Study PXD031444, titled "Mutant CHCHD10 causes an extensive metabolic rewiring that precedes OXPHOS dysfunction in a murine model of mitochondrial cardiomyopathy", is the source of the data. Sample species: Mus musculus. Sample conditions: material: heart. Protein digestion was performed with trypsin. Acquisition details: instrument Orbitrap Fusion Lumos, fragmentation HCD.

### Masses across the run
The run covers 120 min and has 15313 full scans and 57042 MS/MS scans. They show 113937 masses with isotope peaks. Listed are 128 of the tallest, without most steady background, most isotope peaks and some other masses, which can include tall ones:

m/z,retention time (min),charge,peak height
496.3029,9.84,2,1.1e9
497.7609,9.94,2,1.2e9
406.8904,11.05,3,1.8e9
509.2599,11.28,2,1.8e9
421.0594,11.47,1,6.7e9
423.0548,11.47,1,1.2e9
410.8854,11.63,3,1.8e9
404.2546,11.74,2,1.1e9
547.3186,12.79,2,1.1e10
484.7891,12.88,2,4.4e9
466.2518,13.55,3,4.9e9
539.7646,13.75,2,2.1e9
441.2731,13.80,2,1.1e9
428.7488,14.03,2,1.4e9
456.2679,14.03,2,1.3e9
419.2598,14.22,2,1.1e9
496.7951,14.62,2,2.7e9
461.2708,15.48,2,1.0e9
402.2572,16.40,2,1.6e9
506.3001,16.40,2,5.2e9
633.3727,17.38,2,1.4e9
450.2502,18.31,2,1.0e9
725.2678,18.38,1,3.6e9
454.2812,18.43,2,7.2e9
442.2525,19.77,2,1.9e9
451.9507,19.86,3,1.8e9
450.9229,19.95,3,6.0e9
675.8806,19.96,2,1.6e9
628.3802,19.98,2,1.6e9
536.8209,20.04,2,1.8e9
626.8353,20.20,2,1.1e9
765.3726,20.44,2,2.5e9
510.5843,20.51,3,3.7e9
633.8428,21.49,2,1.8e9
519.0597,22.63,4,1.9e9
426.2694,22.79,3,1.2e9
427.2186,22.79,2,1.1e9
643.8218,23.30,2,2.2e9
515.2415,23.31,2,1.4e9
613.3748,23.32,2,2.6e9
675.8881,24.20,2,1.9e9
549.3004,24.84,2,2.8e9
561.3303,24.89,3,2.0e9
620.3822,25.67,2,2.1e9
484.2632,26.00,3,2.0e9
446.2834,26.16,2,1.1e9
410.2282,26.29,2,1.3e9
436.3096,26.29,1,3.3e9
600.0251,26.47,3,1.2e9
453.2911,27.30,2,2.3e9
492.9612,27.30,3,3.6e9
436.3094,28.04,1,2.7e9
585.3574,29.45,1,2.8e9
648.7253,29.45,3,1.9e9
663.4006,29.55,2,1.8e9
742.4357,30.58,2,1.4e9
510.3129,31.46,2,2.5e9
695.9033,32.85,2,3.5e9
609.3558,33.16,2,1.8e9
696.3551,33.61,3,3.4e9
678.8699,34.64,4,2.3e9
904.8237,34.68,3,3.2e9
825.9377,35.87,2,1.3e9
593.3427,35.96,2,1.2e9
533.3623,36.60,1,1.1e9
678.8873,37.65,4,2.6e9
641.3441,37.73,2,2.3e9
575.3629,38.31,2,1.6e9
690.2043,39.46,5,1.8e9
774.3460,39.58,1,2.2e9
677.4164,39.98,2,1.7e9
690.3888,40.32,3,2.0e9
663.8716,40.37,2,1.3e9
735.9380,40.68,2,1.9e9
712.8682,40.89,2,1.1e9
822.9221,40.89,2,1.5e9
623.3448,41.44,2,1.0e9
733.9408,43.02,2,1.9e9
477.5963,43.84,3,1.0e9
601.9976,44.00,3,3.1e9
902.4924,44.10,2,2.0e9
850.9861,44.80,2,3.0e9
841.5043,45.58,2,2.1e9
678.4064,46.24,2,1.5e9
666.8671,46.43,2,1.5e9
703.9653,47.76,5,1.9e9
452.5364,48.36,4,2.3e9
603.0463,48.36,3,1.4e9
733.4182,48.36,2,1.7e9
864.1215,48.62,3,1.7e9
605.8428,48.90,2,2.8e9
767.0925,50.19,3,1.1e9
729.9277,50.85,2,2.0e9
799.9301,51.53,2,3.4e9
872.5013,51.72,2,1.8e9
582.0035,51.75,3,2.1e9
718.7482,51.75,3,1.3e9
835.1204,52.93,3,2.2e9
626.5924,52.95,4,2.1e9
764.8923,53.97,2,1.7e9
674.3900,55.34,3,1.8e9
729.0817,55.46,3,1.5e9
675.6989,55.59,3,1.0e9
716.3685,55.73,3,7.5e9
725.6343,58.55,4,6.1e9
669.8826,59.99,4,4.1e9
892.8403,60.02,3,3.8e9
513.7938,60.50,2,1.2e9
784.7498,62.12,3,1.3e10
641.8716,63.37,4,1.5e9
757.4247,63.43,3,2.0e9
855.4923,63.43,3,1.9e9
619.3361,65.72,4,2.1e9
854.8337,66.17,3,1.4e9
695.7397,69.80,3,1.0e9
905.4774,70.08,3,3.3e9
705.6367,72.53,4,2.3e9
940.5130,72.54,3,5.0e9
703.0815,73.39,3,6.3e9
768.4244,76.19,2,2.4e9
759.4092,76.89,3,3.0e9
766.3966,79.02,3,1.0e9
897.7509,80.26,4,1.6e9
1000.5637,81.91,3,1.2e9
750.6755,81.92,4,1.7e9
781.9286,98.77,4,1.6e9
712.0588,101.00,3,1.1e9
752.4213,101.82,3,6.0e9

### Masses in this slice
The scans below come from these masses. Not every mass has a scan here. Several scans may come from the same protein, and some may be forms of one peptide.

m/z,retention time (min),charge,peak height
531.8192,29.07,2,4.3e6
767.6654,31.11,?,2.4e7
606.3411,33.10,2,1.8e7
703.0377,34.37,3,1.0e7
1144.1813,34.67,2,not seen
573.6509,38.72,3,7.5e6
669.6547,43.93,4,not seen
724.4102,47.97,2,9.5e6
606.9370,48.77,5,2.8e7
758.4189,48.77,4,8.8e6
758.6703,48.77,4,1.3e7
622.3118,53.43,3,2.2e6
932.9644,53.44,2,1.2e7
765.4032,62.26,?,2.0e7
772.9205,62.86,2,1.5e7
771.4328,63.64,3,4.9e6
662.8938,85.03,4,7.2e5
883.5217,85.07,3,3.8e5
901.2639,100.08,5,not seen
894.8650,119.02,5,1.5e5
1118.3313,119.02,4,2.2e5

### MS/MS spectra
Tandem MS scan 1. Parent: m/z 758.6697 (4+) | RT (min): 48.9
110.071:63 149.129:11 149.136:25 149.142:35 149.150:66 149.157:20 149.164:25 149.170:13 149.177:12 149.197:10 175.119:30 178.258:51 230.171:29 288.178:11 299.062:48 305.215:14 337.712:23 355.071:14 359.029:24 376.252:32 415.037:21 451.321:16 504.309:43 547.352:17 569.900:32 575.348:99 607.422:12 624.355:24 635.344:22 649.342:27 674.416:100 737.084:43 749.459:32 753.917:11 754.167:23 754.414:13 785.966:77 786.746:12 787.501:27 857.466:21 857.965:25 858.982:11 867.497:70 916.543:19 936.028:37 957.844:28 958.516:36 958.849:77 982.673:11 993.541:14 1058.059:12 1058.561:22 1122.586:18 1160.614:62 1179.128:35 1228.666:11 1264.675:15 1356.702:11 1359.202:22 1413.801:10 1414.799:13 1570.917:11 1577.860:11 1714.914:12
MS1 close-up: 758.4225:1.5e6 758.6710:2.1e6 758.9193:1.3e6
Matches:
1. [+304.2071]-AQAVLEEDHYGMEDVK[+304.2071]K[+304.2071]R via the M+1 peak 99%
Protein: Lon protease homolog, mitochondrial (Lonp1, Q8CGK3)
Fragment annotation:
110.071 63 imm(H)
149.129 11 ?
149.136 25 ?
149.142 35 ?
149.150 66 ?
149.157 20 ?
149.164 25 ?
149.170 13 ?
149.177 12 ?
149.197 10 ?
175.119 30 y1
178.258 51 ?
230.171 29 ?
288.178 11 ?
299.062 48 ?
305.215 14 whole tag
337.712 23 ?
355.071 14 ?
359.029 24 ?
376.252 32 b1
415.037 21 ?
451.321 16 ?
504.309 43 b2
547.352 17 a3
569.900 32 y4++
575.348 99 b3
607.422 12 y2
624.355 24 y10+++
635.344 22 ?
649.342 27 b9++
674.416 100 b4
737.084 43 ?
749.459 32 ?
753.917 11 precursor-H2O++++
754.167 23 precursor-NH3++++
754.414 13 precursor-NH3++++ isotope
785.966 77 y8++
786.746 12 ?
787.501 27 b5
857.466 21 ?
857.965 25 ?
858.982 11 y9-NH3++
867.497 70 y9++
916.543 19 b6
936.028 37 y10++
957.844 28 ?
958.516 36 ?
958.849 77 ?
982.673 11 ?
993.541 14 y11++
1058.059 12 y12++
1058.561 22 y12++ isotope
1122.586 18 y13++
1160.614 62 b8
1179.128 35 y14++
1228.666 11 y15++
1264.675 15 ?
1356.702 11 ?
1359.202 22 ?
1413.801 10 ?
1414.799 13 ?
1570.917 11 y8
1577.860 11 ?
1714.914 12 ?

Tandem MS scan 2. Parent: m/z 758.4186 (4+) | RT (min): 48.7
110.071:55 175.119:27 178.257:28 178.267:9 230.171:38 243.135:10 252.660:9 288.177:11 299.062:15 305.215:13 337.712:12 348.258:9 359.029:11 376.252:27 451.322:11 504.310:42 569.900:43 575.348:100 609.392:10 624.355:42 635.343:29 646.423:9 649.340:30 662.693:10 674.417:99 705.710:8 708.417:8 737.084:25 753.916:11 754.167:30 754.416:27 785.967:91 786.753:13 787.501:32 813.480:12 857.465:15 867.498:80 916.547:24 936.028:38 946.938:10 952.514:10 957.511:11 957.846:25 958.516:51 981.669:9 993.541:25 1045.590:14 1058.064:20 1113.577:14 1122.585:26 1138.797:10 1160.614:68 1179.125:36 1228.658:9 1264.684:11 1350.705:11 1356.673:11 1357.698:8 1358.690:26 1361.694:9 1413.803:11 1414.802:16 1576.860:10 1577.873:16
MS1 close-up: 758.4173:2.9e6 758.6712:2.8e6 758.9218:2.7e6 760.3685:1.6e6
Matches:
1. [+304.2071]-AQAVLEEDHYGMEDVK[+304.2071]K[+304.2071]R 99%
Protein: Lon protease homolog, mitochondrial (Lonp1, Q8CGK3)
Fragment annotation:
110.071 55 imm(H)
175.119 27 y1
178.257 28 ?
178.267 9 ?
230.171 38 ?
243.135 10 internal LE
252.660 9 ?
288.177 11 ?
299.062 15 ?
305.215 13 whole tag
337.712 12 ?
348.258 9 a1
359.029 11 ?
376.252 27 b1
451.322 11 ?
504.310 42 b2
569.900 43 y4++
575.348 100 b3
609.392 10 ?
624.355 42 y10+++
635.343 29 ?
646.423 9 a4
649.340 30 b9++
662.693 10 y11+++
674.417 99 b4
705.710 8 y12+++
708.417 8 ?
737.084 25 ?
753.916 11 precursor-H2O++++
754.167 30 precursor-NH3++++
754.416 27 precursor-NH3++++ isotope
785.967 91 y8++
786.753 13 ?
787.501 32 b5
813.480 12 ?
857.465 15 ?
867.498 80 y9++
916.547 24 b6
936.028 38 y10++
946.938 10 b14++
952.514 10 ?
957.511 11 ?
957.846 25 ?
958.516 51 ?
981.669 9 ?
993.541 25 y11++
1045.590 14 b7
1058.064 20 y12++
1113.577 14 y13-H2O++
1122.585 26 y13++
1138.797 10 y4
1160.614 68 b8
1179.125 36 y14++
1228.658 9 y15++
1264.684 11 ?
1350.705 11 ?
1356.673 11 ?
1357.698 8 ?
1358.690 26 ?
1361.694 9 ?
1413.803 11 ?
1414.802 16 ?
1576.860 10 ?
1577.873 16 ?

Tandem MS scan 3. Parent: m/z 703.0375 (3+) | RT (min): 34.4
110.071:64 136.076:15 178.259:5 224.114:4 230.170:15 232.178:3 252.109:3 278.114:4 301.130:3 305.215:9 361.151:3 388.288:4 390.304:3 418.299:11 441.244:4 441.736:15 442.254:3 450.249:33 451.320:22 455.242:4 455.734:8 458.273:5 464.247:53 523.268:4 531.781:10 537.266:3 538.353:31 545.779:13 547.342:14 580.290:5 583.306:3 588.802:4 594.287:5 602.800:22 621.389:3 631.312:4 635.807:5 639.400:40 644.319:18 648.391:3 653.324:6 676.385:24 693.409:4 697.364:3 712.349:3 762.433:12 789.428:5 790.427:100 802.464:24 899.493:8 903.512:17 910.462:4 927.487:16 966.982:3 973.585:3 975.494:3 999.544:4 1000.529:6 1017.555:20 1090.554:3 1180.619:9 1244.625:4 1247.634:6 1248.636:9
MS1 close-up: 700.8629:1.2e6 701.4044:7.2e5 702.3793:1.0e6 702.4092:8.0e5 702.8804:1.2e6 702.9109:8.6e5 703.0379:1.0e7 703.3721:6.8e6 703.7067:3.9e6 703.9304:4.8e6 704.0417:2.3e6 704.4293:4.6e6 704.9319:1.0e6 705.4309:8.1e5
Matches:
1. [+304.2071]-LEENHYNTYTSK[+304.2071] 99%
Protein: Fibroblast growth factor 1 (Fgf1, P61148)
Fragment annotation:
110.071 64 imm(H)
136.076 15 imm(Y)
178.259 5 ?
224.114 4 internal NH-CO
230.170 15 ?
232.178 3 ?
252.109 3 internal NH
278.114 4 internal YN
301.130 3 internal HY
305.215 9 whole tag
361.151 3 ?
388.288 4 ?
390.304 3 a1
418.299 11 b1
441.244 4 ?
441.736 15 ?
442.254 3 ?
450.249 33 ?
451.320 22 y1
455.242 4 b5-H2O++
455.734 8 b5-NH3++
458.273 5 ?
464.247 53 b5++
523.268 4 ?
531.781 10 ?
537.266 3 b6-NH3++
538.353 31 y2
545.779 13 b6++
547.342 14 b2
580.290 5 ?
583.306 3 ?
588.802 4 ?
594.287 5 b7-NH3++
602.800 22 b7++
621.389 3 y3-H2O
631.312 4 ?
635.807 5 ?
639.400 40 y3
644.319 18 b8-H2O++
648.391 3 a3
653.324 6 b8++
676.385 24 b3
693.409 4 ?
697.364 3 precursor-NH3+++
712.349 3 ?
762.433 12 a4
789.428 5 ?
790.427 100 b4
802.464 24 y4
899.493 8 a5
903.512 17 y5
910.462 4 b5-NH3
927.487 16 b5
966.982 3 ?
973.585 3 ?
975.494 3 ?
999.544 4 y6-H2O
1000.529 6 y6-NH3
1017.555 20 y6
1090.554 3 b6
1180.619 9 y7
1244.625 4 ?
1247.634 6 ?
1248.636 9 ?

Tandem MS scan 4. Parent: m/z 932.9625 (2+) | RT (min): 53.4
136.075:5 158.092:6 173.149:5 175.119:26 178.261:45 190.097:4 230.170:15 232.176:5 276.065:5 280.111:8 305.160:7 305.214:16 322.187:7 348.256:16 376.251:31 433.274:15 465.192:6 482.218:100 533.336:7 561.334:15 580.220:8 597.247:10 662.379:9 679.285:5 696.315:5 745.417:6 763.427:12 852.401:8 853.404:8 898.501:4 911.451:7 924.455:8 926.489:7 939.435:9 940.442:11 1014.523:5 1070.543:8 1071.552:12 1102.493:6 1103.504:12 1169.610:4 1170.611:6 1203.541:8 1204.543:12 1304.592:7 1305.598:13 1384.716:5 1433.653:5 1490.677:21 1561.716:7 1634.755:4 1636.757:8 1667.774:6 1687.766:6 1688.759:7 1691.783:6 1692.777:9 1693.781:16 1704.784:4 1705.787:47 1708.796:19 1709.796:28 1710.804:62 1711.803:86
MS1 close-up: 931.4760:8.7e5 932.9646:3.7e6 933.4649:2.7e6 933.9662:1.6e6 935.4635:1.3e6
Matches:
1. [+304.2071]-AGQTTYSGVVDC[+57.0215]FR 99%
Protein: Electrogenic aspartate/glutamate antiporter SLC25A12, mitochondrial (Slc25a12, Q8BH59)
Fragment annotation:
136.075 5 imm(Y)
158.092 6 y1-NH3
173.149 5 ?
175.119 26 y1
178.261 45 ?
190.097 4 ?
230.170 15 ?
232.176 5 ?
276.065 5 internal DC[+57.0215]
280.111 8 ?
305.160 7 y2-NH3
305.214 16 whole tag
322.187 7 y2
348.256 16 a1
376.251 31 b1
433.274 15 b2
465.192 6 y3-NH3
482.218 100 y3
533.336 7 a3
561.334 15 b3
580.220 8 y4-NH3
597.247 10 y4
662.379 9 b4
679.285 5 y5-NH3
696.315 5 y5
745.417 6 b5-H2O
763.427 12 b5
852.401 8 y7
853.404 8 y7 isotope
898.501 4 a6
911.451 7 ?
924.455 8 precursor-NH3++
926.489 7 b6
939.435 9 y8
940.442 11 ?
1014.523 5 ?
1070.543 8 b8
1071.552 12 ?
1102.493 6 y9
1103.504 12 ?
1169.610 4 b9
1170.611 6 ?
1203.541 8 y10
1204.543 12 ?
1304.592 7 y11
1305.598 13 ?
1384.716 5 ?
1433.653 5 ?
1490.677 21 ?
1561.716 7 ?
1634.755 4 ?
1636.757 8 ?
1667.774 6 ?
1687.766 6 ?
1688.759 7 ?
1691.783 6 ?
1692.777 9 ?
1693.781 16 ?
1704.784 4 ?
1705.787 47 ?
1708.796 19 ?
1709.796 28 ?
1710.804 62 ?
1711.803 86 ?

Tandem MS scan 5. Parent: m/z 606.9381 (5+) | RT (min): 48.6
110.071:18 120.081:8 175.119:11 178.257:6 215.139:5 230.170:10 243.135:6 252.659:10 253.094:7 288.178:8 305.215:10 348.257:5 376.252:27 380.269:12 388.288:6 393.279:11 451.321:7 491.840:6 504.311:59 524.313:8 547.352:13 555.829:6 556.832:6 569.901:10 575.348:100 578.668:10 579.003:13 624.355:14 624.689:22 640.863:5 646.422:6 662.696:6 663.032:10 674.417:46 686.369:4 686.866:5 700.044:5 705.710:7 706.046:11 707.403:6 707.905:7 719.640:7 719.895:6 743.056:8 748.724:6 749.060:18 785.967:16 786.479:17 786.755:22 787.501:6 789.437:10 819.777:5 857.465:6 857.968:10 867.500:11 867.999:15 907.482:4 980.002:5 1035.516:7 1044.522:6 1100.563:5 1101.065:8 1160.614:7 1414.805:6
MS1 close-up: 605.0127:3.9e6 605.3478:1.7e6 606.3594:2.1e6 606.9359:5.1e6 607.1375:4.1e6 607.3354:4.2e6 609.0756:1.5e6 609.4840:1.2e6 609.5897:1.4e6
Same neutral mass as scan 2, at another charge and at about the same time. Recurring here: scan 2's b8, y1, y4++, y8++, y9++, y10+++, y11+++ and y12+++.
Matches:
1. [+304.2071]-AQAVLEEDHYGMEDVK[+304.2071]K[+304.2071]R 99%
Protein: Lon protease homolog, mitochondrial (Lonp1, Q8CGK3)
Fragment annotation:
110.071 18 imm(H)
120.081 8 ?
175.119 11 y1
178.257 6 ?
215.139 5 internal LE-CO
230.170 10 ?
243.135 6 internal LE
252.659 10 ?
253.094 7 internal DH
288.178 8 ?
305.215 10 whole tag
348.257 5 a1
376.252 27 b1
380.269 12 y4+++
388.288 6 ?
393.279 11 ?
451.321 7 ?
491.840 6 ?
504.311 59 b2
524.313 8 y8+++
547.352 13 a3
555.829 6 ?
556.832 6 ?
569.901 10 y4++
575.348 100 b3
578.668 10 y9+++
579.003 13 y9+++ isotope
624.355 14 y10+++
624.689 22 y10+++ isotope
640.863 5 ?
646.422 6 a4
662.696 6 y11+++
663.032 10 y11+++ isotope
674.417 46 b4
686.369 4 ?
686.866 5 ?
700.044 5 ?
705.710 7 y12+++
706.046 11 y12+++ isotope
707.403 6 ?
707.905 7 ?
719.640 7 ?
719.895 6 ?
743.056 8 ?
748.724 6 y13+++
749.060 18 ?
785.967 16 y8++
786.479 17 ?
786.755 22 ?
787.501 6 b5
789.437 10 ?
819.777 5 ?
857.465 6 ?
857.968 10 ?
867.500 11 y9++
867.999 15 y9++ isotope
907.482 4 ?
980.002 5 ?
1035.516 7 ?
1044.522 6 ?
1100.563 5 ?
1101.065 8 ?
1160.614 7 b8
1414.805 6 ?

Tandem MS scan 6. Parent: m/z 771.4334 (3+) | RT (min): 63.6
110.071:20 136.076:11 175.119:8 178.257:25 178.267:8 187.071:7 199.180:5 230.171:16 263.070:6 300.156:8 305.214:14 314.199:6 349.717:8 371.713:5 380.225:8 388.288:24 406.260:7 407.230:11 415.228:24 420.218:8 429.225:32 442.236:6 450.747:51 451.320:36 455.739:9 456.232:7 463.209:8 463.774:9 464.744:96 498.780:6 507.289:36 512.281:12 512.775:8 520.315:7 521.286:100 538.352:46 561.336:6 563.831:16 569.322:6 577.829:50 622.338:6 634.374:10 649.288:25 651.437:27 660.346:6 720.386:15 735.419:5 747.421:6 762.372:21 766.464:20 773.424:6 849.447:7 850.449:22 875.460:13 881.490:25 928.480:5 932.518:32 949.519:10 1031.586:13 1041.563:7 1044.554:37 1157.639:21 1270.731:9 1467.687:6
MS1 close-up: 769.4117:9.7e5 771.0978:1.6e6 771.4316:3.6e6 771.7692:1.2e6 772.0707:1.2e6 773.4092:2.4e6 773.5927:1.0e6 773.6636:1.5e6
Matches: no confident match

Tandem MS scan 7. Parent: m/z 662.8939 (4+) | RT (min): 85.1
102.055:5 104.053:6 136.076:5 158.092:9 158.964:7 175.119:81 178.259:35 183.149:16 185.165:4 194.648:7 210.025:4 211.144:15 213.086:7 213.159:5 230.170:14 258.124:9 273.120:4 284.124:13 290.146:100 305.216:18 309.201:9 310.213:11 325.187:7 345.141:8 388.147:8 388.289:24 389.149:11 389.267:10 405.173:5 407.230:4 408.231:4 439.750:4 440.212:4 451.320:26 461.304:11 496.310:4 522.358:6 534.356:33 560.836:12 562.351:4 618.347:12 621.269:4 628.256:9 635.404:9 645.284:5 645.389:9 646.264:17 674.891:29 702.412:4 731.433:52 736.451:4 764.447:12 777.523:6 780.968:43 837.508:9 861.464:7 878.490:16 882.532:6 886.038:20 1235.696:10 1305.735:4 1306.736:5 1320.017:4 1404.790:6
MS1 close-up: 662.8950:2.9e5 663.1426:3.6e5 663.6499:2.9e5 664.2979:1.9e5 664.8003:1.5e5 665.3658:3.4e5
Matches:
1. TK[+304.2071]TENPLVLIDEVDK[+304.2071]IGR 99%
Protein: Lon protease homolog, mitochondrial (Lonp1, Q8CGK3)
Fragment annotation:
102.055 5 imm(E)
104.053 6 ?
136.076 5 ?
158.092 9 y1-NH3
158.964 7 ?
175.119 81 y1
178.259 35 ?
183.149 16 internal PL-CO
185.165 4 internal LV-CO
194.648 7 ?
210.025 4 ?
211.144 15 internal PL
213.086 7 ?
213.159 5 internal LV
230.170 14 ?
258.124 9 ?
273.120 4 ?
284.124 13 ?
290.146 100 ?
305.216 18 whole tag
309.201 9 b3-H2O++
310.213 11 internal PLV
325.187 7 internal NPL
345.141 8 internal TEN
388.147 8 ?
388.289 24 ?
389.149 11 ?
389.267 10 y4++
405.173 5 ?
407.230 4 ?
408.231 4 ?
439.750 4 b5++
440.212 4 ?
451.320 26 ?
461.304 11 ?
496.310 4 y6++
522.358 6 ?
534.356 33 b2
560.836 12 y7++
562.351 4 ?
618.347 12 y8++
621.269 4 ?
628.256 9 ?
635.404 9 b3
645.284 5 ?
645.389 9 ?
646.264 17 ?
674.891 29 y9++
702.412 4 ?
731.433 52 y10++
736.451 4 a4
764.447 12 b4
777.523 6 y4
780.968 43 y11++
837.508 9 y12++
861.464 7 b5-NH3
878.490 16 b5
882.532 6 ?
886.038 20 y13++
1235.696 10 y8
1305.735 4 ?
1306.736 5 ?
1320.017 4 ?
1404.790 6 ?

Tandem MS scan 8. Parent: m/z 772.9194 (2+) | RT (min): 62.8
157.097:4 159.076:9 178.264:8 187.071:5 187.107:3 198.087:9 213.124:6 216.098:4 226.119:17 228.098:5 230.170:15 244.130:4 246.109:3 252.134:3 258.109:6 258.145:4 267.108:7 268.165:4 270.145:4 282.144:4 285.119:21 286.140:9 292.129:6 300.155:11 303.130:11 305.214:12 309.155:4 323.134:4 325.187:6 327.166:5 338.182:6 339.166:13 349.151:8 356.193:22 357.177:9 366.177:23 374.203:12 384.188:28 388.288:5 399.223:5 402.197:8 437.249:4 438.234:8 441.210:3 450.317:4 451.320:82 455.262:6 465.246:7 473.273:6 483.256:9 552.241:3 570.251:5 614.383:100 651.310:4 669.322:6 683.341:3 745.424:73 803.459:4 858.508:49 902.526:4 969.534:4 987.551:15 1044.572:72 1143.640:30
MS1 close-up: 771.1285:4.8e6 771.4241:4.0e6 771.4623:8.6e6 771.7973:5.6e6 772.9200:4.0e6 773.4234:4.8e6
Matches:
1. GTGSVVGELMYK[+304.2071] 99%
Protein: Electrogenic aspartate/glutamate antiporter SLC25A12, mitochondrial (Slc25a12, Q8BH59)
Fragment annotation:
157.097 4 internal VG
159.076 9 b2
178.264 8 ?
187.071 5 internal GE
187.107 3 internal SV
198.087 9 b3-H2O
213.124 6 ?
216.098 4 b3
226.119 17 internal GSV-H2O
228.098 5 internal TGS-H2O
230.170 15 ?
244.130 4 internal GSV
246.109 3 internal TGS
252.134 3 ?
258.109 6 ?
258.145 4 ?
267.108 7 ?
268.165 4 ?
270.145 4 ?
282.144 4 internal GEL-H2O
285.119 21 b4-H2O
286.140 9 internal VGE
292.129 6 ?
300.155 11 internal GEL
303.130 11 b4
305.214 12 whole tag
309.155 4 ?
323.134 4 ?
325.187 6 ?
327.166 5 ?
338.182 6 ?
339.166 13 ?
349.151 8 ?
356.193 22 ?
357.177 9 ?
366.177 23 ?
374.203 12 a5
384.188 28 b5-H2O
388.288 5 ?
399.223 5 internal VGEL
402.197 8 b5
437.249 4 ?
438.234 8 ?
441.210 3 ?
450.317 4 ?
451.320 82 y1
455.262 6 ?
465.246 7 ?
473.273 6 ?
483.256 9 b6-H2O
552.241 3 ?
570.251 5 ?
614.383 100 y2
651.310 4 ?
669.322 6 b8-H2O
683.341 3 ?
745.424 73 y3
803.459 4 ?
858.508 49 y4
902.526 4 ?
969.534 4 y5-H2O
987.551 15 y5
1044.572 72 y6
1143.640 30 y7

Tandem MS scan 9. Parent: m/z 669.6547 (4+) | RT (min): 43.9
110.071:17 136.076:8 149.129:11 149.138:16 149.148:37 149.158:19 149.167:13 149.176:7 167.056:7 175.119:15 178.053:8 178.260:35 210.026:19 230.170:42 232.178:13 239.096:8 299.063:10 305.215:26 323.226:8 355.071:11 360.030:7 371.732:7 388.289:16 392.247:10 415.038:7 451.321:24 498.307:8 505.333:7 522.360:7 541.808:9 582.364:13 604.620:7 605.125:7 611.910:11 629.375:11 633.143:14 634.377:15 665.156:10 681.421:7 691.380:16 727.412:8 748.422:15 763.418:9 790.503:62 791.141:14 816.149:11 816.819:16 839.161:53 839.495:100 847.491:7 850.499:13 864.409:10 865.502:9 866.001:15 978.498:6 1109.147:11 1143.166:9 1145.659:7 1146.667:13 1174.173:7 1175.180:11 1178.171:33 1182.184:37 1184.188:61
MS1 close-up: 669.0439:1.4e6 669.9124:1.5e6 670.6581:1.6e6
Matches:
1. [+304.2071]-SIEEEK[+304.2071]EK[+304.2071]PK[+304.2071]LE 90%
Protein: Androgen-induced gene 1 protein (Aig1, Q9D8B1)
Fragment annotation:
110.071 17 ?
136.076 8 ?
149.129 11 ?
149.138 16 ?
149.148 37 ?
149.158 19 ?
149.167 13 ?
149.176 7 ?
167.056 7 ?
175.119 15 ?
178.053 8 ?
178.260 35 ?
210.026 19 ?
230.170 42 ?
232.178 13 ?
239.096 8 ?
299.063 10 ?
305.215 26 whole tag
323.226 8 ?
355.071 11 ?
360.030 7 ?
371.732 7 ?
388.289 16 ?
392.247 10 b1
415.038 7 ?
451.321 24 ?
498.307 8 ?
505.333 7 b2
522.360 7 ?
541.808 9 ?
582.364 13 ?
604.620 7 ?
605.125 7 ?
611.910 11 y5++
629.375 11 b8+++
633.143 14 ?
634.377 15 b3
665.156 10 precursor-H2O++++
681.421 7 y9+++
691.380 16 ?
727.412 8 b7++
748.422 15 ?
763.418 9 b4
790.503 62 y4
791.141 14 ?
816.149 11 ?
816.819 16 ?
839.161 53 ?
839.495 100 ?
847.491 7 ?
850.499 13 ?
864.409 10 ?
865.502 9 ?
866.001 15 ?
978.498 6 ?
1109.147 11 ?
1143.166 9 ?
1145.659 7 ?
1146.667 13 ?
1174.173 7 ?
1175.180 11 ?
1178.171 33 ?
1182.184 37 ?
1184.188 61 ?

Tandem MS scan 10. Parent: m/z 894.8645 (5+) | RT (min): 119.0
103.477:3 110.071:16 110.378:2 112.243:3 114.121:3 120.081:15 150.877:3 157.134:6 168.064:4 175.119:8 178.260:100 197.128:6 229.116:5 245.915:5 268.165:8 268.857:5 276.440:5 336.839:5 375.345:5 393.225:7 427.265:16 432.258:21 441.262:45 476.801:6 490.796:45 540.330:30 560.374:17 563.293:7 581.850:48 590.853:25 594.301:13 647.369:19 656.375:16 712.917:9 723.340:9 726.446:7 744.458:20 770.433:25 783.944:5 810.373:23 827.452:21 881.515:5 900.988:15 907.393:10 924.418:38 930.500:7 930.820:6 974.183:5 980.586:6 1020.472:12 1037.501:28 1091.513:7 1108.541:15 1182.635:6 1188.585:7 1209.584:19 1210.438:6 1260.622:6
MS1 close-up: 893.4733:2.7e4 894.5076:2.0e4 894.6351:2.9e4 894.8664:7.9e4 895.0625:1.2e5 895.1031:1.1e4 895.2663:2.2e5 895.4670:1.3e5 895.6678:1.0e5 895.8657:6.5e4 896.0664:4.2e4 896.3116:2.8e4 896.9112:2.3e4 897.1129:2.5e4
Matches:
1. [+304.2071]-AALPSHVVTMLDNFPTNLHPMSQLSAAITALNSESNFAR 99%
Protein: Citrate synthase, mitochondrial (Cs, Q9CZU6)
Fragment annotation:
103.477 3 ?
110.071 16 imm(H)
110.378 2 ?
112.243 3 ?
114.121 3 ?
120.081 15 imm(F)
150.877 3 ?
157.134 6 ?
168.064 4 ?
175.119 8 y1
178.260 100 ?
197.128 6 ?
229.116 5 internal LD
245.915 5 ?
268.165 8 ?
268.857 5 ?
276.440 5 ?
336.839 5 ?
375.345 5 ?
393.225 7 y3
427.265 16 ?
432.258 21 b6-H2O++
441.262 45 b6++
476.801 6 ?
490.796 45 b7++
540.330 30 b8++
560.374 17 b3
563.293 7 internal PTNLH
581.850 48 b9-H2O++
590.853 25 b9++
594.301 13 y5
647.369 19 b10-H2O++
656.375 16 b10++
712.917 9 b11++
723.340 9 y6
726.446 7 b5-H2O
744.458 20 b5
770.433 25 b12++
783.944 5 ?
810.373 23 y7
827.452 21 b13++
881.515 5 b6
900.988 15 b14++
907.393 10 y8-NH3
924.418 38 y8
930.500 7 ?
930.820 6 ?
974.183 5 ?
980.586 6 b7
1020.472 12 y9-NH3
1037.501 28 y9
1091.513 7 y10-NH3
1108.541 15 y10
1182.635 6 ?
1188.585 7 ?
1209.584 19 y11
1210.438 6 ?
1260.622 6 ?

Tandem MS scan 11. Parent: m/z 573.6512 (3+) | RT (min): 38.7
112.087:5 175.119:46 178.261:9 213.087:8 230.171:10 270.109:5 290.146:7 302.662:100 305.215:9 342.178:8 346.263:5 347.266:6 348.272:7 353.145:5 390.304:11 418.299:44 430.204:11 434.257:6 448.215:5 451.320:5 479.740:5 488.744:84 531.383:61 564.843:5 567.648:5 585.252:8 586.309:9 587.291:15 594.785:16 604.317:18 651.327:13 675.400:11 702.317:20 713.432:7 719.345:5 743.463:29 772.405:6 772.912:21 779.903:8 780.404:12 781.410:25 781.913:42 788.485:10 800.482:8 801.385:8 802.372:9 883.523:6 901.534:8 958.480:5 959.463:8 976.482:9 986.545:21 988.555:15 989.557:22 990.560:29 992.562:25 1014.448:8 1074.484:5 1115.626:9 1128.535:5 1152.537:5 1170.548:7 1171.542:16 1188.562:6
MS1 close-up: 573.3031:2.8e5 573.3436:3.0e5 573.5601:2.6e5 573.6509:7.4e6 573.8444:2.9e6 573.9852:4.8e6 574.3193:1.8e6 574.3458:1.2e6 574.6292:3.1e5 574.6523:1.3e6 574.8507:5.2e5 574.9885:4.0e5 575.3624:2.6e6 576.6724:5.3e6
Matches:
1. [+304.2071]-ILPDGTVDGTRDR 99%
Protein: Fibroblast growth factor 1 (Fgf1, P61148)
Fragment annotation:
112.087 5 imm(R-NH3)
175.119 46 y1
178.261 9 ?
213.087 8 internal PD
230.171 10 ?
270.109 5 internal PDG
290.146 7 y2
302.662 100 y5++
305.215 9 whole tag
342.178 8 ?
346.263 5 ?
347.266 6 ?
348.272 7 ?
353.145 5 ?
390.304 11 a1
418.299 44 b1
430.204 11 internal DGTR
434.257 6 ?
448.215 5 ?
451.320 5 ?
479.740 5 y9-H2O++
488.744 84 y9++
531.383 61 b2
564.843 5 ?
567.648 5 precursor-H2O+++
585.252 8 internal PDGTVD
586.309 9 y5-H2O
587.291 15 y5-NH3
594.785 16 y11++
604.317 18 y5
651.327 13 y12++
675.400 11 ?
702.317 20 y6-NH3
713.432 7 ?
719.345 5 y6
743.463 29 b4
772.405 6 ?
772.912 21 b12++
779.903 8 ?
780.404 12 ?
781.410 25 ?
781.913 42 ?
788.485 10 ?
800.482 8 b5
801.385 8 y7-NH3
802.372 9 ?
883.523 6 b6-H2O
901.534 8 b6
958.480 5 y9-H2O
959.463 8 y9-NH3
976.482 9 y9
986.545 21 ?
988.555 15 ?
989.557 22 ?
990.560 29 ?
992.562 25 ?
1014.448 8 ?
1074.484 5 y10-NH3
1115.626 9 b8
1128.535 5 ?
1152.537 5 ?
1170.548 7 y11-H2O
1171.542 16 y11-NH3
1188.562 6 y11

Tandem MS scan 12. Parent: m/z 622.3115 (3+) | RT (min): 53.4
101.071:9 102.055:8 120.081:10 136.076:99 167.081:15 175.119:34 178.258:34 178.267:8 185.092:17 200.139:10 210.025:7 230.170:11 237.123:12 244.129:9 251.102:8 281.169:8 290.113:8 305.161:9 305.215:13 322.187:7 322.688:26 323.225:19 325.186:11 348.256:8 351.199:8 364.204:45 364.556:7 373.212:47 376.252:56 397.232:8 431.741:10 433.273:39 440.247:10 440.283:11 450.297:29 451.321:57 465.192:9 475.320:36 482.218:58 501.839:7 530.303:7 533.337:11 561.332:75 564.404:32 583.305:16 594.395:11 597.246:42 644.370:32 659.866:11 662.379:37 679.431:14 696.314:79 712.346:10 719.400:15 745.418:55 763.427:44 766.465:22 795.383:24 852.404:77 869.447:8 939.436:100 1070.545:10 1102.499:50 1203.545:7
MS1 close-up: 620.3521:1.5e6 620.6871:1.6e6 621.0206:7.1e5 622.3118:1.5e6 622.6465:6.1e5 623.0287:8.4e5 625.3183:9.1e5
Same neutral mass as scan 4, in a different charge state and at about the same time. The peaks in common include scan 4's y2, y3, y4, y5, y7, y8, y9 and y10.
Matches:
1. [+304.2071]-AGQTTYSGVVDC[+57.0215]FR 99%
Protein: Electrogenic aspartate/glutamate antiporter SLC25A12, mitochondrial (Slc25a12, Q8BH59)
Fragment annotation:
101.071 9 imm(Q)
102.055 8 ?
120.081 10 imm(F)
136.076 99 imm(Y)
167.081 15 ?
175.119 34 y1
178.258 34 ?
178.267 8 ?
185.092 17 ?
200.139 10 ?
210.025 7 ?
230.170 11 ?
237.123 12 ?
244.129 9 internal SGV
251.102 8 internal YS
281.169 8 ?
290.113 8 ?
305.161 9 y2-NH3
305.215 13 whole tag
322.187 7 y2
322.688 26 ?
323.225 19 ?
325.186 11 ?
348.256 8 a1
351.199 8 ?
364.204 45 ?
364.556 7 ?
373.212 47 ?
376.252 56 b1
397.232 8 ?
431.741 10 ?
433.273 39 b2
440.247 10 ?
440.283 11 ?
450.297 29 ?
451.321 57 ?
465.192 9 y3-NH3
475.320 36 ?
482.218 58 y3
501.839 7 ?
530.303 7 ?
533.337 11 a3
561.332 75 b3
564.404 32 ?
583.305 16 ?
594.395 11 ?
597.246 42 y4
644.370 32 b4-H2O
659.866 11 ?
662.379 37 b4
679.431 14 ?
696.314 79 y5
712.346 10 ?
719.400 15 ?
745.418 55 b5-H2O
763.427 44 b5
766.465 22 ?
795.383 24 y6
852.404 77 y7
869.447 8 ?
939.436 100 y8
1070.545 10 b8
1102.499 50 y9
1203.545 7 y10

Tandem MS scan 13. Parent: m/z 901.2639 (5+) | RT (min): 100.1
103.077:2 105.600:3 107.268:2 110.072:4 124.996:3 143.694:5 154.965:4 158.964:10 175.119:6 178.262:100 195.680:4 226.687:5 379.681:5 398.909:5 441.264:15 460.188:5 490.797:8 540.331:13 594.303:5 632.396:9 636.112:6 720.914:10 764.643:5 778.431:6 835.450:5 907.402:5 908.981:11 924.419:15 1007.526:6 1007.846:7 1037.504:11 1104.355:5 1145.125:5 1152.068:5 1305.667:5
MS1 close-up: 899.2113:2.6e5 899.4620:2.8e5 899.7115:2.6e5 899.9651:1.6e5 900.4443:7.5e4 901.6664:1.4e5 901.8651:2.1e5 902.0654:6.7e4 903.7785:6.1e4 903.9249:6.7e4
Relative to scan 10, the neutral mass is about 32.00 Da heavier. Shared peaks include scan 10's b6++, b7++, b8++, y1, y5, y8 and y9.
Matches:
1. [+304.2071]-AALPSHVVTM[+15.9949]LDNFPTNLHPM[+15.9949]SQLSAAITALNSESNFAR 90%
Protein: Citrate synthase, mitochondrial (Cs, Q9CZU6)
Fragment annotation:
103.077 2 ?
105.600 3 ?
107.268 2 ?
110.072 4 imm(H)
124.996 3 ?
143.694 5 ?
154.965 4 ?
158.964 10 ?
175.119 6 y1
178.262 100 ?
195.680 4 ?
226.687 5 ?
379.681 5 ?
398.909 5 ?
441.264 15 b6++
460.188 5 internal PM[+15.9949]SQ
490.797 8 b7++
540.331 13 b8++
594.303 5 y5
632.396 9 ?
636.112 6 ?
720.914 10 b11++
764.643 5 ?
778.431 6 b12++
835.450 5 b13++
907.402 5 ?
908.981 11 b14++
924.419 15 y8
1007.526 6 ?
1007.846 7 ?
1037.504 11 y9
1104.355 5 ?
1145.125 5 ?
1152.068 5 ?
1305.667 5 ?

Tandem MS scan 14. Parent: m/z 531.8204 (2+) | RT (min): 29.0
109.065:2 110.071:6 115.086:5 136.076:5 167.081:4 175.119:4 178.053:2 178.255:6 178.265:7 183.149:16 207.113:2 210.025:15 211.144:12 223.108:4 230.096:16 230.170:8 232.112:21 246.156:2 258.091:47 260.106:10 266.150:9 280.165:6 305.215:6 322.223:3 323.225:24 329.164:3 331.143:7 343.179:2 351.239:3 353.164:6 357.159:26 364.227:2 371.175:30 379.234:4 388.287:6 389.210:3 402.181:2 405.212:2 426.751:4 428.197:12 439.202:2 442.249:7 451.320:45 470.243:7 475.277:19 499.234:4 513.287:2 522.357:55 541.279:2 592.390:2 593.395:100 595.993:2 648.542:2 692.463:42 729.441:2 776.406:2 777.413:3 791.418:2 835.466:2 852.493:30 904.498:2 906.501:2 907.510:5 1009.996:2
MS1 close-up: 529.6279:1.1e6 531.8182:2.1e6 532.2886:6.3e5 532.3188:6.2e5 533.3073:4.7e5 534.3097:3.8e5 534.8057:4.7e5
Matches:
1. LPC[+57.0215]VAAK[+304.2071] 99%
Protein: Citrate synthase, mitochondrial (Cs, Q9CZU6)
Fragment annotation:
109.065 2 ?
110.071 6 ?
115.086 5 ?
136.076 5 ?
167.081 4 ?
175.119 4 ?
178.053 2 ?
178.255 6 ?
178.265 7 ?
183.149 16 a2
207.113 2 ?
210.025 15 ?
211.144 12 b2
223.108 4 ?
230.096 16 internal PC[+57.0215]-CO
230.170 8 ?
232.112 21 internal C[+57.0215]V-CO
246.156 2 ?
258.091 47 internal PC[+57.0215]
260.106 10 internal C[+57.0215]V
266.150 9 ?
280.165 6 ?
305.215 6 whole tag
322.223 3 ?
323.225 24 ?
329.164 3 ?
331.143 7 internal C[+57.0215]VA
343.179 2 a3
351.239 3 ?
353.164 6 b3-H2O
357.159 26 internal PC[+57.0215]V
364.227 2 ?
371.175 30 b3
379.234 4 ?
388.287 6 ?
389.210 3 ?
402.181 2 internal C[+57.0215]VAA
405.212 2 ?
426.751 4 y5++
428.197 12 internal PC[+57.0215]VA
439.202 2 ?
442.249 7 a4
451.320 45 y1
470.243 7 b4
475.277 19 y6++
499.234 4 internal PC[+57.0215]VAA
513.287 2 a5
522.357 55 y2
541.279 2 b5
592.390 2 ?
593.395 100 y3
595.993 2 ?
648.542 2 ?
692.463 42 y4
729.441 2 ?
776.406 2 ?
777.413 3 ?
791.418 2 ?
835.466 2 y5-NH3
852.493 30 y5
904.498 2 ?
906.501 2 ?
907.510 5 ?
1009.996 2 ?

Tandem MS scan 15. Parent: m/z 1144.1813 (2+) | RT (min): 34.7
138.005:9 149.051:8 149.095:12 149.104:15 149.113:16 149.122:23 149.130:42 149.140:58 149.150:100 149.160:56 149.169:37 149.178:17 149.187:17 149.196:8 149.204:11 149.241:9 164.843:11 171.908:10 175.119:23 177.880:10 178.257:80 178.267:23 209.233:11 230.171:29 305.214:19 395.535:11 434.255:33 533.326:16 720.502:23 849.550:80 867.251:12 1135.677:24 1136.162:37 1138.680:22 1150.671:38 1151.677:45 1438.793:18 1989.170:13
Matches:
1. [+304.2071]-EVGK[+304.2071]DVSDEK[+304.2071]LR 99%
Protein: Citrate synthase, mitochondrial (Cs, Q9CZU6)
Fragment annotation:
138.005 9 ?
149.051 8 ?
149.095 12 ?
149.104 15 ?
149.113 16 ?
149.122 23 ?
149.130 42 ?
149.140 58 ?
149.150 100 ?
149.160 56 ?
149.169 37 ?
149.178 17 ?
149.187 17 ?
149.196 8 ?
149.204 11 ?
149.241 9 ?
164.843 11 ?
171.908 10 ?
175.119 23 y1
177.880 10 ?
178.257 80 ?
178.267 23 ?
209.233 11 ?
230.171 29 ?
305.214 19 whole tag
395.535 11 ?
434.255 33 b1
533.326 16 b2
720.502 23 y3
849.550 80 y4
867.251 12 ?
1135.677 24 precursor-NH3++
1136.162 37 ?
1138.680 22 ?
1150.671 38 y7
1151.677 45 y7 isotope
1438.793 18 b8
1989.170 13 ?

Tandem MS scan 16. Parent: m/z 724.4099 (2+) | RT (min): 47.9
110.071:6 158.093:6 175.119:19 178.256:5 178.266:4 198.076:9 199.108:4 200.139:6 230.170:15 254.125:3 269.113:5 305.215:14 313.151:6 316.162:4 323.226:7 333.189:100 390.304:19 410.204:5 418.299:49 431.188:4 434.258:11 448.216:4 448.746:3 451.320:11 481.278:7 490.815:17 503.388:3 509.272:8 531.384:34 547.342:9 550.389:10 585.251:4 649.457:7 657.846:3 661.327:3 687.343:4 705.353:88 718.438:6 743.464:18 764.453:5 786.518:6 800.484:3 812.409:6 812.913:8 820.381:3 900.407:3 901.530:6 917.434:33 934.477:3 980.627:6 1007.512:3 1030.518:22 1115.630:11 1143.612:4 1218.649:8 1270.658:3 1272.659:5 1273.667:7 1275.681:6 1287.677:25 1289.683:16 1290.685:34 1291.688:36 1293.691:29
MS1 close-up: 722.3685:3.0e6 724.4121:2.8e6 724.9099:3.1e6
Against scan 11, this peptide measures about 271.13 Da lighter. The peaks in common include that scan's b1, b2, b4, b5, b6, b8 and y1. Shifted by that mass: scan 11's y5 to 333.19 (y3 here), y6 to 448.22 (y4 here), y9 to 705.35 (y7 here), y11 to 917.43 (y9 here).
Matches:
1. [+304.2071]-ILPDGTVDGTR 99%
Protein: Fibroblast growth factor 1 (Fgf1, P61148)
Fragment annotation:
110.071 6 ?
158.093 6 y1-NH3
175.119 19 y1
178.256 5 ?
178.266 4 ?
198.076 9 ?
199.108 4 ?
200.139 6 ?
230.170 15 ?
254.125 3 ?
269.113 5 ?
305.215 14 whole tag
313.151 6 ?
316.162 4 y3-NH3
323.226 7 ?
333.189 100 y3
390.304 19 a1
410.204 5 ?
418.299 49 b1
431.188 4 y4-NH3
434.258 11 ?
448.216 4 y4
448.746 3 ?
451.320 11 ?
481.278 7 ?
490.815 17 ?
503.388 3 a2
509.272 8 ?
531.384 34 b2
547.342 9 ?
550.389 10 ?
585.251 4 internal PDGTVD
649.457 7 ?
657.846 3 ?
661.327 3 ?
687.343 4 y7-H2O
705.353 88 y7
718.438 6 ?
743.464 18 b4
764.453 5 ?
786.518 6 ?
800.484 3 b5
812.409 6 ?
812.913 8 ?
820.381 3 y8
900.407 3 y9-NH3
901.530 6 b6
917.434 33 y9
934.477 3 ?
980.627 6 ?
1007.512 3 ?
1030.518 22 y10
1115.630 11 b8
1143.612 4 ?
1218.649 8 ?
1270.658 3 ?
1272.659 5 ?
1273.667 7 ?
1275.681 6 ?
1287.677 25 ?
1289.683 16 ?
1290.685 34 ?
1291.688 36 ?
1293.691 29 ?

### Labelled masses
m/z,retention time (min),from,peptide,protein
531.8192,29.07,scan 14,LPC[+57.0215]VAAK[+304.2071],Cs
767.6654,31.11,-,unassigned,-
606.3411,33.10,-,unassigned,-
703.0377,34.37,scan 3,[+304.2071]-LEENHYNTYTSK[+304.2071],Fgf1
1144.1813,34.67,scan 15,[+304.2071]-EVGK[+304.2071]DVSDEK[+304.2071]LR,Cs
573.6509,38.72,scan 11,[+304.2071]-ILPDGTVDGTRDR,Fgf1
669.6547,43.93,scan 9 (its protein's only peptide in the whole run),[+304.2071]-SIEEEK[+304.2071]EK[+304.2071]PK[+304.2071]LE,Aig1 (rests on one peptide)
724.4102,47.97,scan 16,[+304.2071]-ILPDGTVDGTR,Fgf1
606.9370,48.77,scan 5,[+304.2071]-AQAVLEEDHYGMEDVK[+304.2071]K[+304.2071]R,Lonp1
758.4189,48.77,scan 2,[+304.2071]-AQAVLEEDHYGMEDVK[+304.2071]K[+304.2071]R,Lonp1
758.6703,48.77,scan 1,[+304.2071]-AQAVLEEDHYGMEDVK[+304.2071]K[+304.2071]R via the M+1 peak,Lonp1
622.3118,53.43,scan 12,[+304.2071]-AGQTTYSGVVDC[+57.0215]FR,Slc25a12
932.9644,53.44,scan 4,[+304.2071]-AGQTTYSGVVDC[+57.0215]FR,Slc25a12
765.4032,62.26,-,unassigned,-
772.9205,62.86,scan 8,GTGSVVGELMYK[+304.2071],Slc25a12
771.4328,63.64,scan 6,unassigned,-
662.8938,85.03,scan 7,TK[+304.2071]TENPLVLIDEVDK[+304.2071]IGR,Lonp1
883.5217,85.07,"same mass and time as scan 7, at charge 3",TK[+304.2071]TENPLVLIDEVDK[+304.2071]IGR,Lonp1
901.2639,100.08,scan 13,[+304.2071]-AALPSHVVTM[+15.9949]LDNFPTNLHPM[+15.9949]SQLSAAITALNSESNFAR,Cs
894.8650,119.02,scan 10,[+304.2071]-AALPSHVVTMLDNFPTNLHPMSQLSAAITALNSESNFAR,Cs
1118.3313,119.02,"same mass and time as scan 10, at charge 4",[+304.2071]-AALPSHVVTMLDNFPTNLHPMSQLSAAITALNSESNFAR,Cs

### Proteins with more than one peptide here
- Scans 1, 2, 5 and 7: 2 peptides of Lon protease homolog, mitochondrial (Lonp1, Q8CGK3). These scans cover residues 472-489 and 569-586 of its 949 residues.
- Scans 3, 11 and 16: 3 peptides of Fibroblast growth factor 1 (Fgf1, P61148). These scans cover residues 40-52 and 104-115 of its 155 residues.
- Scans 4, 8 and 12: 2 peptides of Electrogenic aspartate/glutamate antiporter SLC25A12, mitochondrial (Slc25a12, Q8BH59). These scans cover residues 359-370 and 552-565 of its 677 residues.
- Scans 10, 13, 14 and 15: 3 peptides of Citrate synthase, mitochondrial (Cs, Q9CZU6). These scans cover residues 145-183, 209-215 and 318-329 of its 464 residues.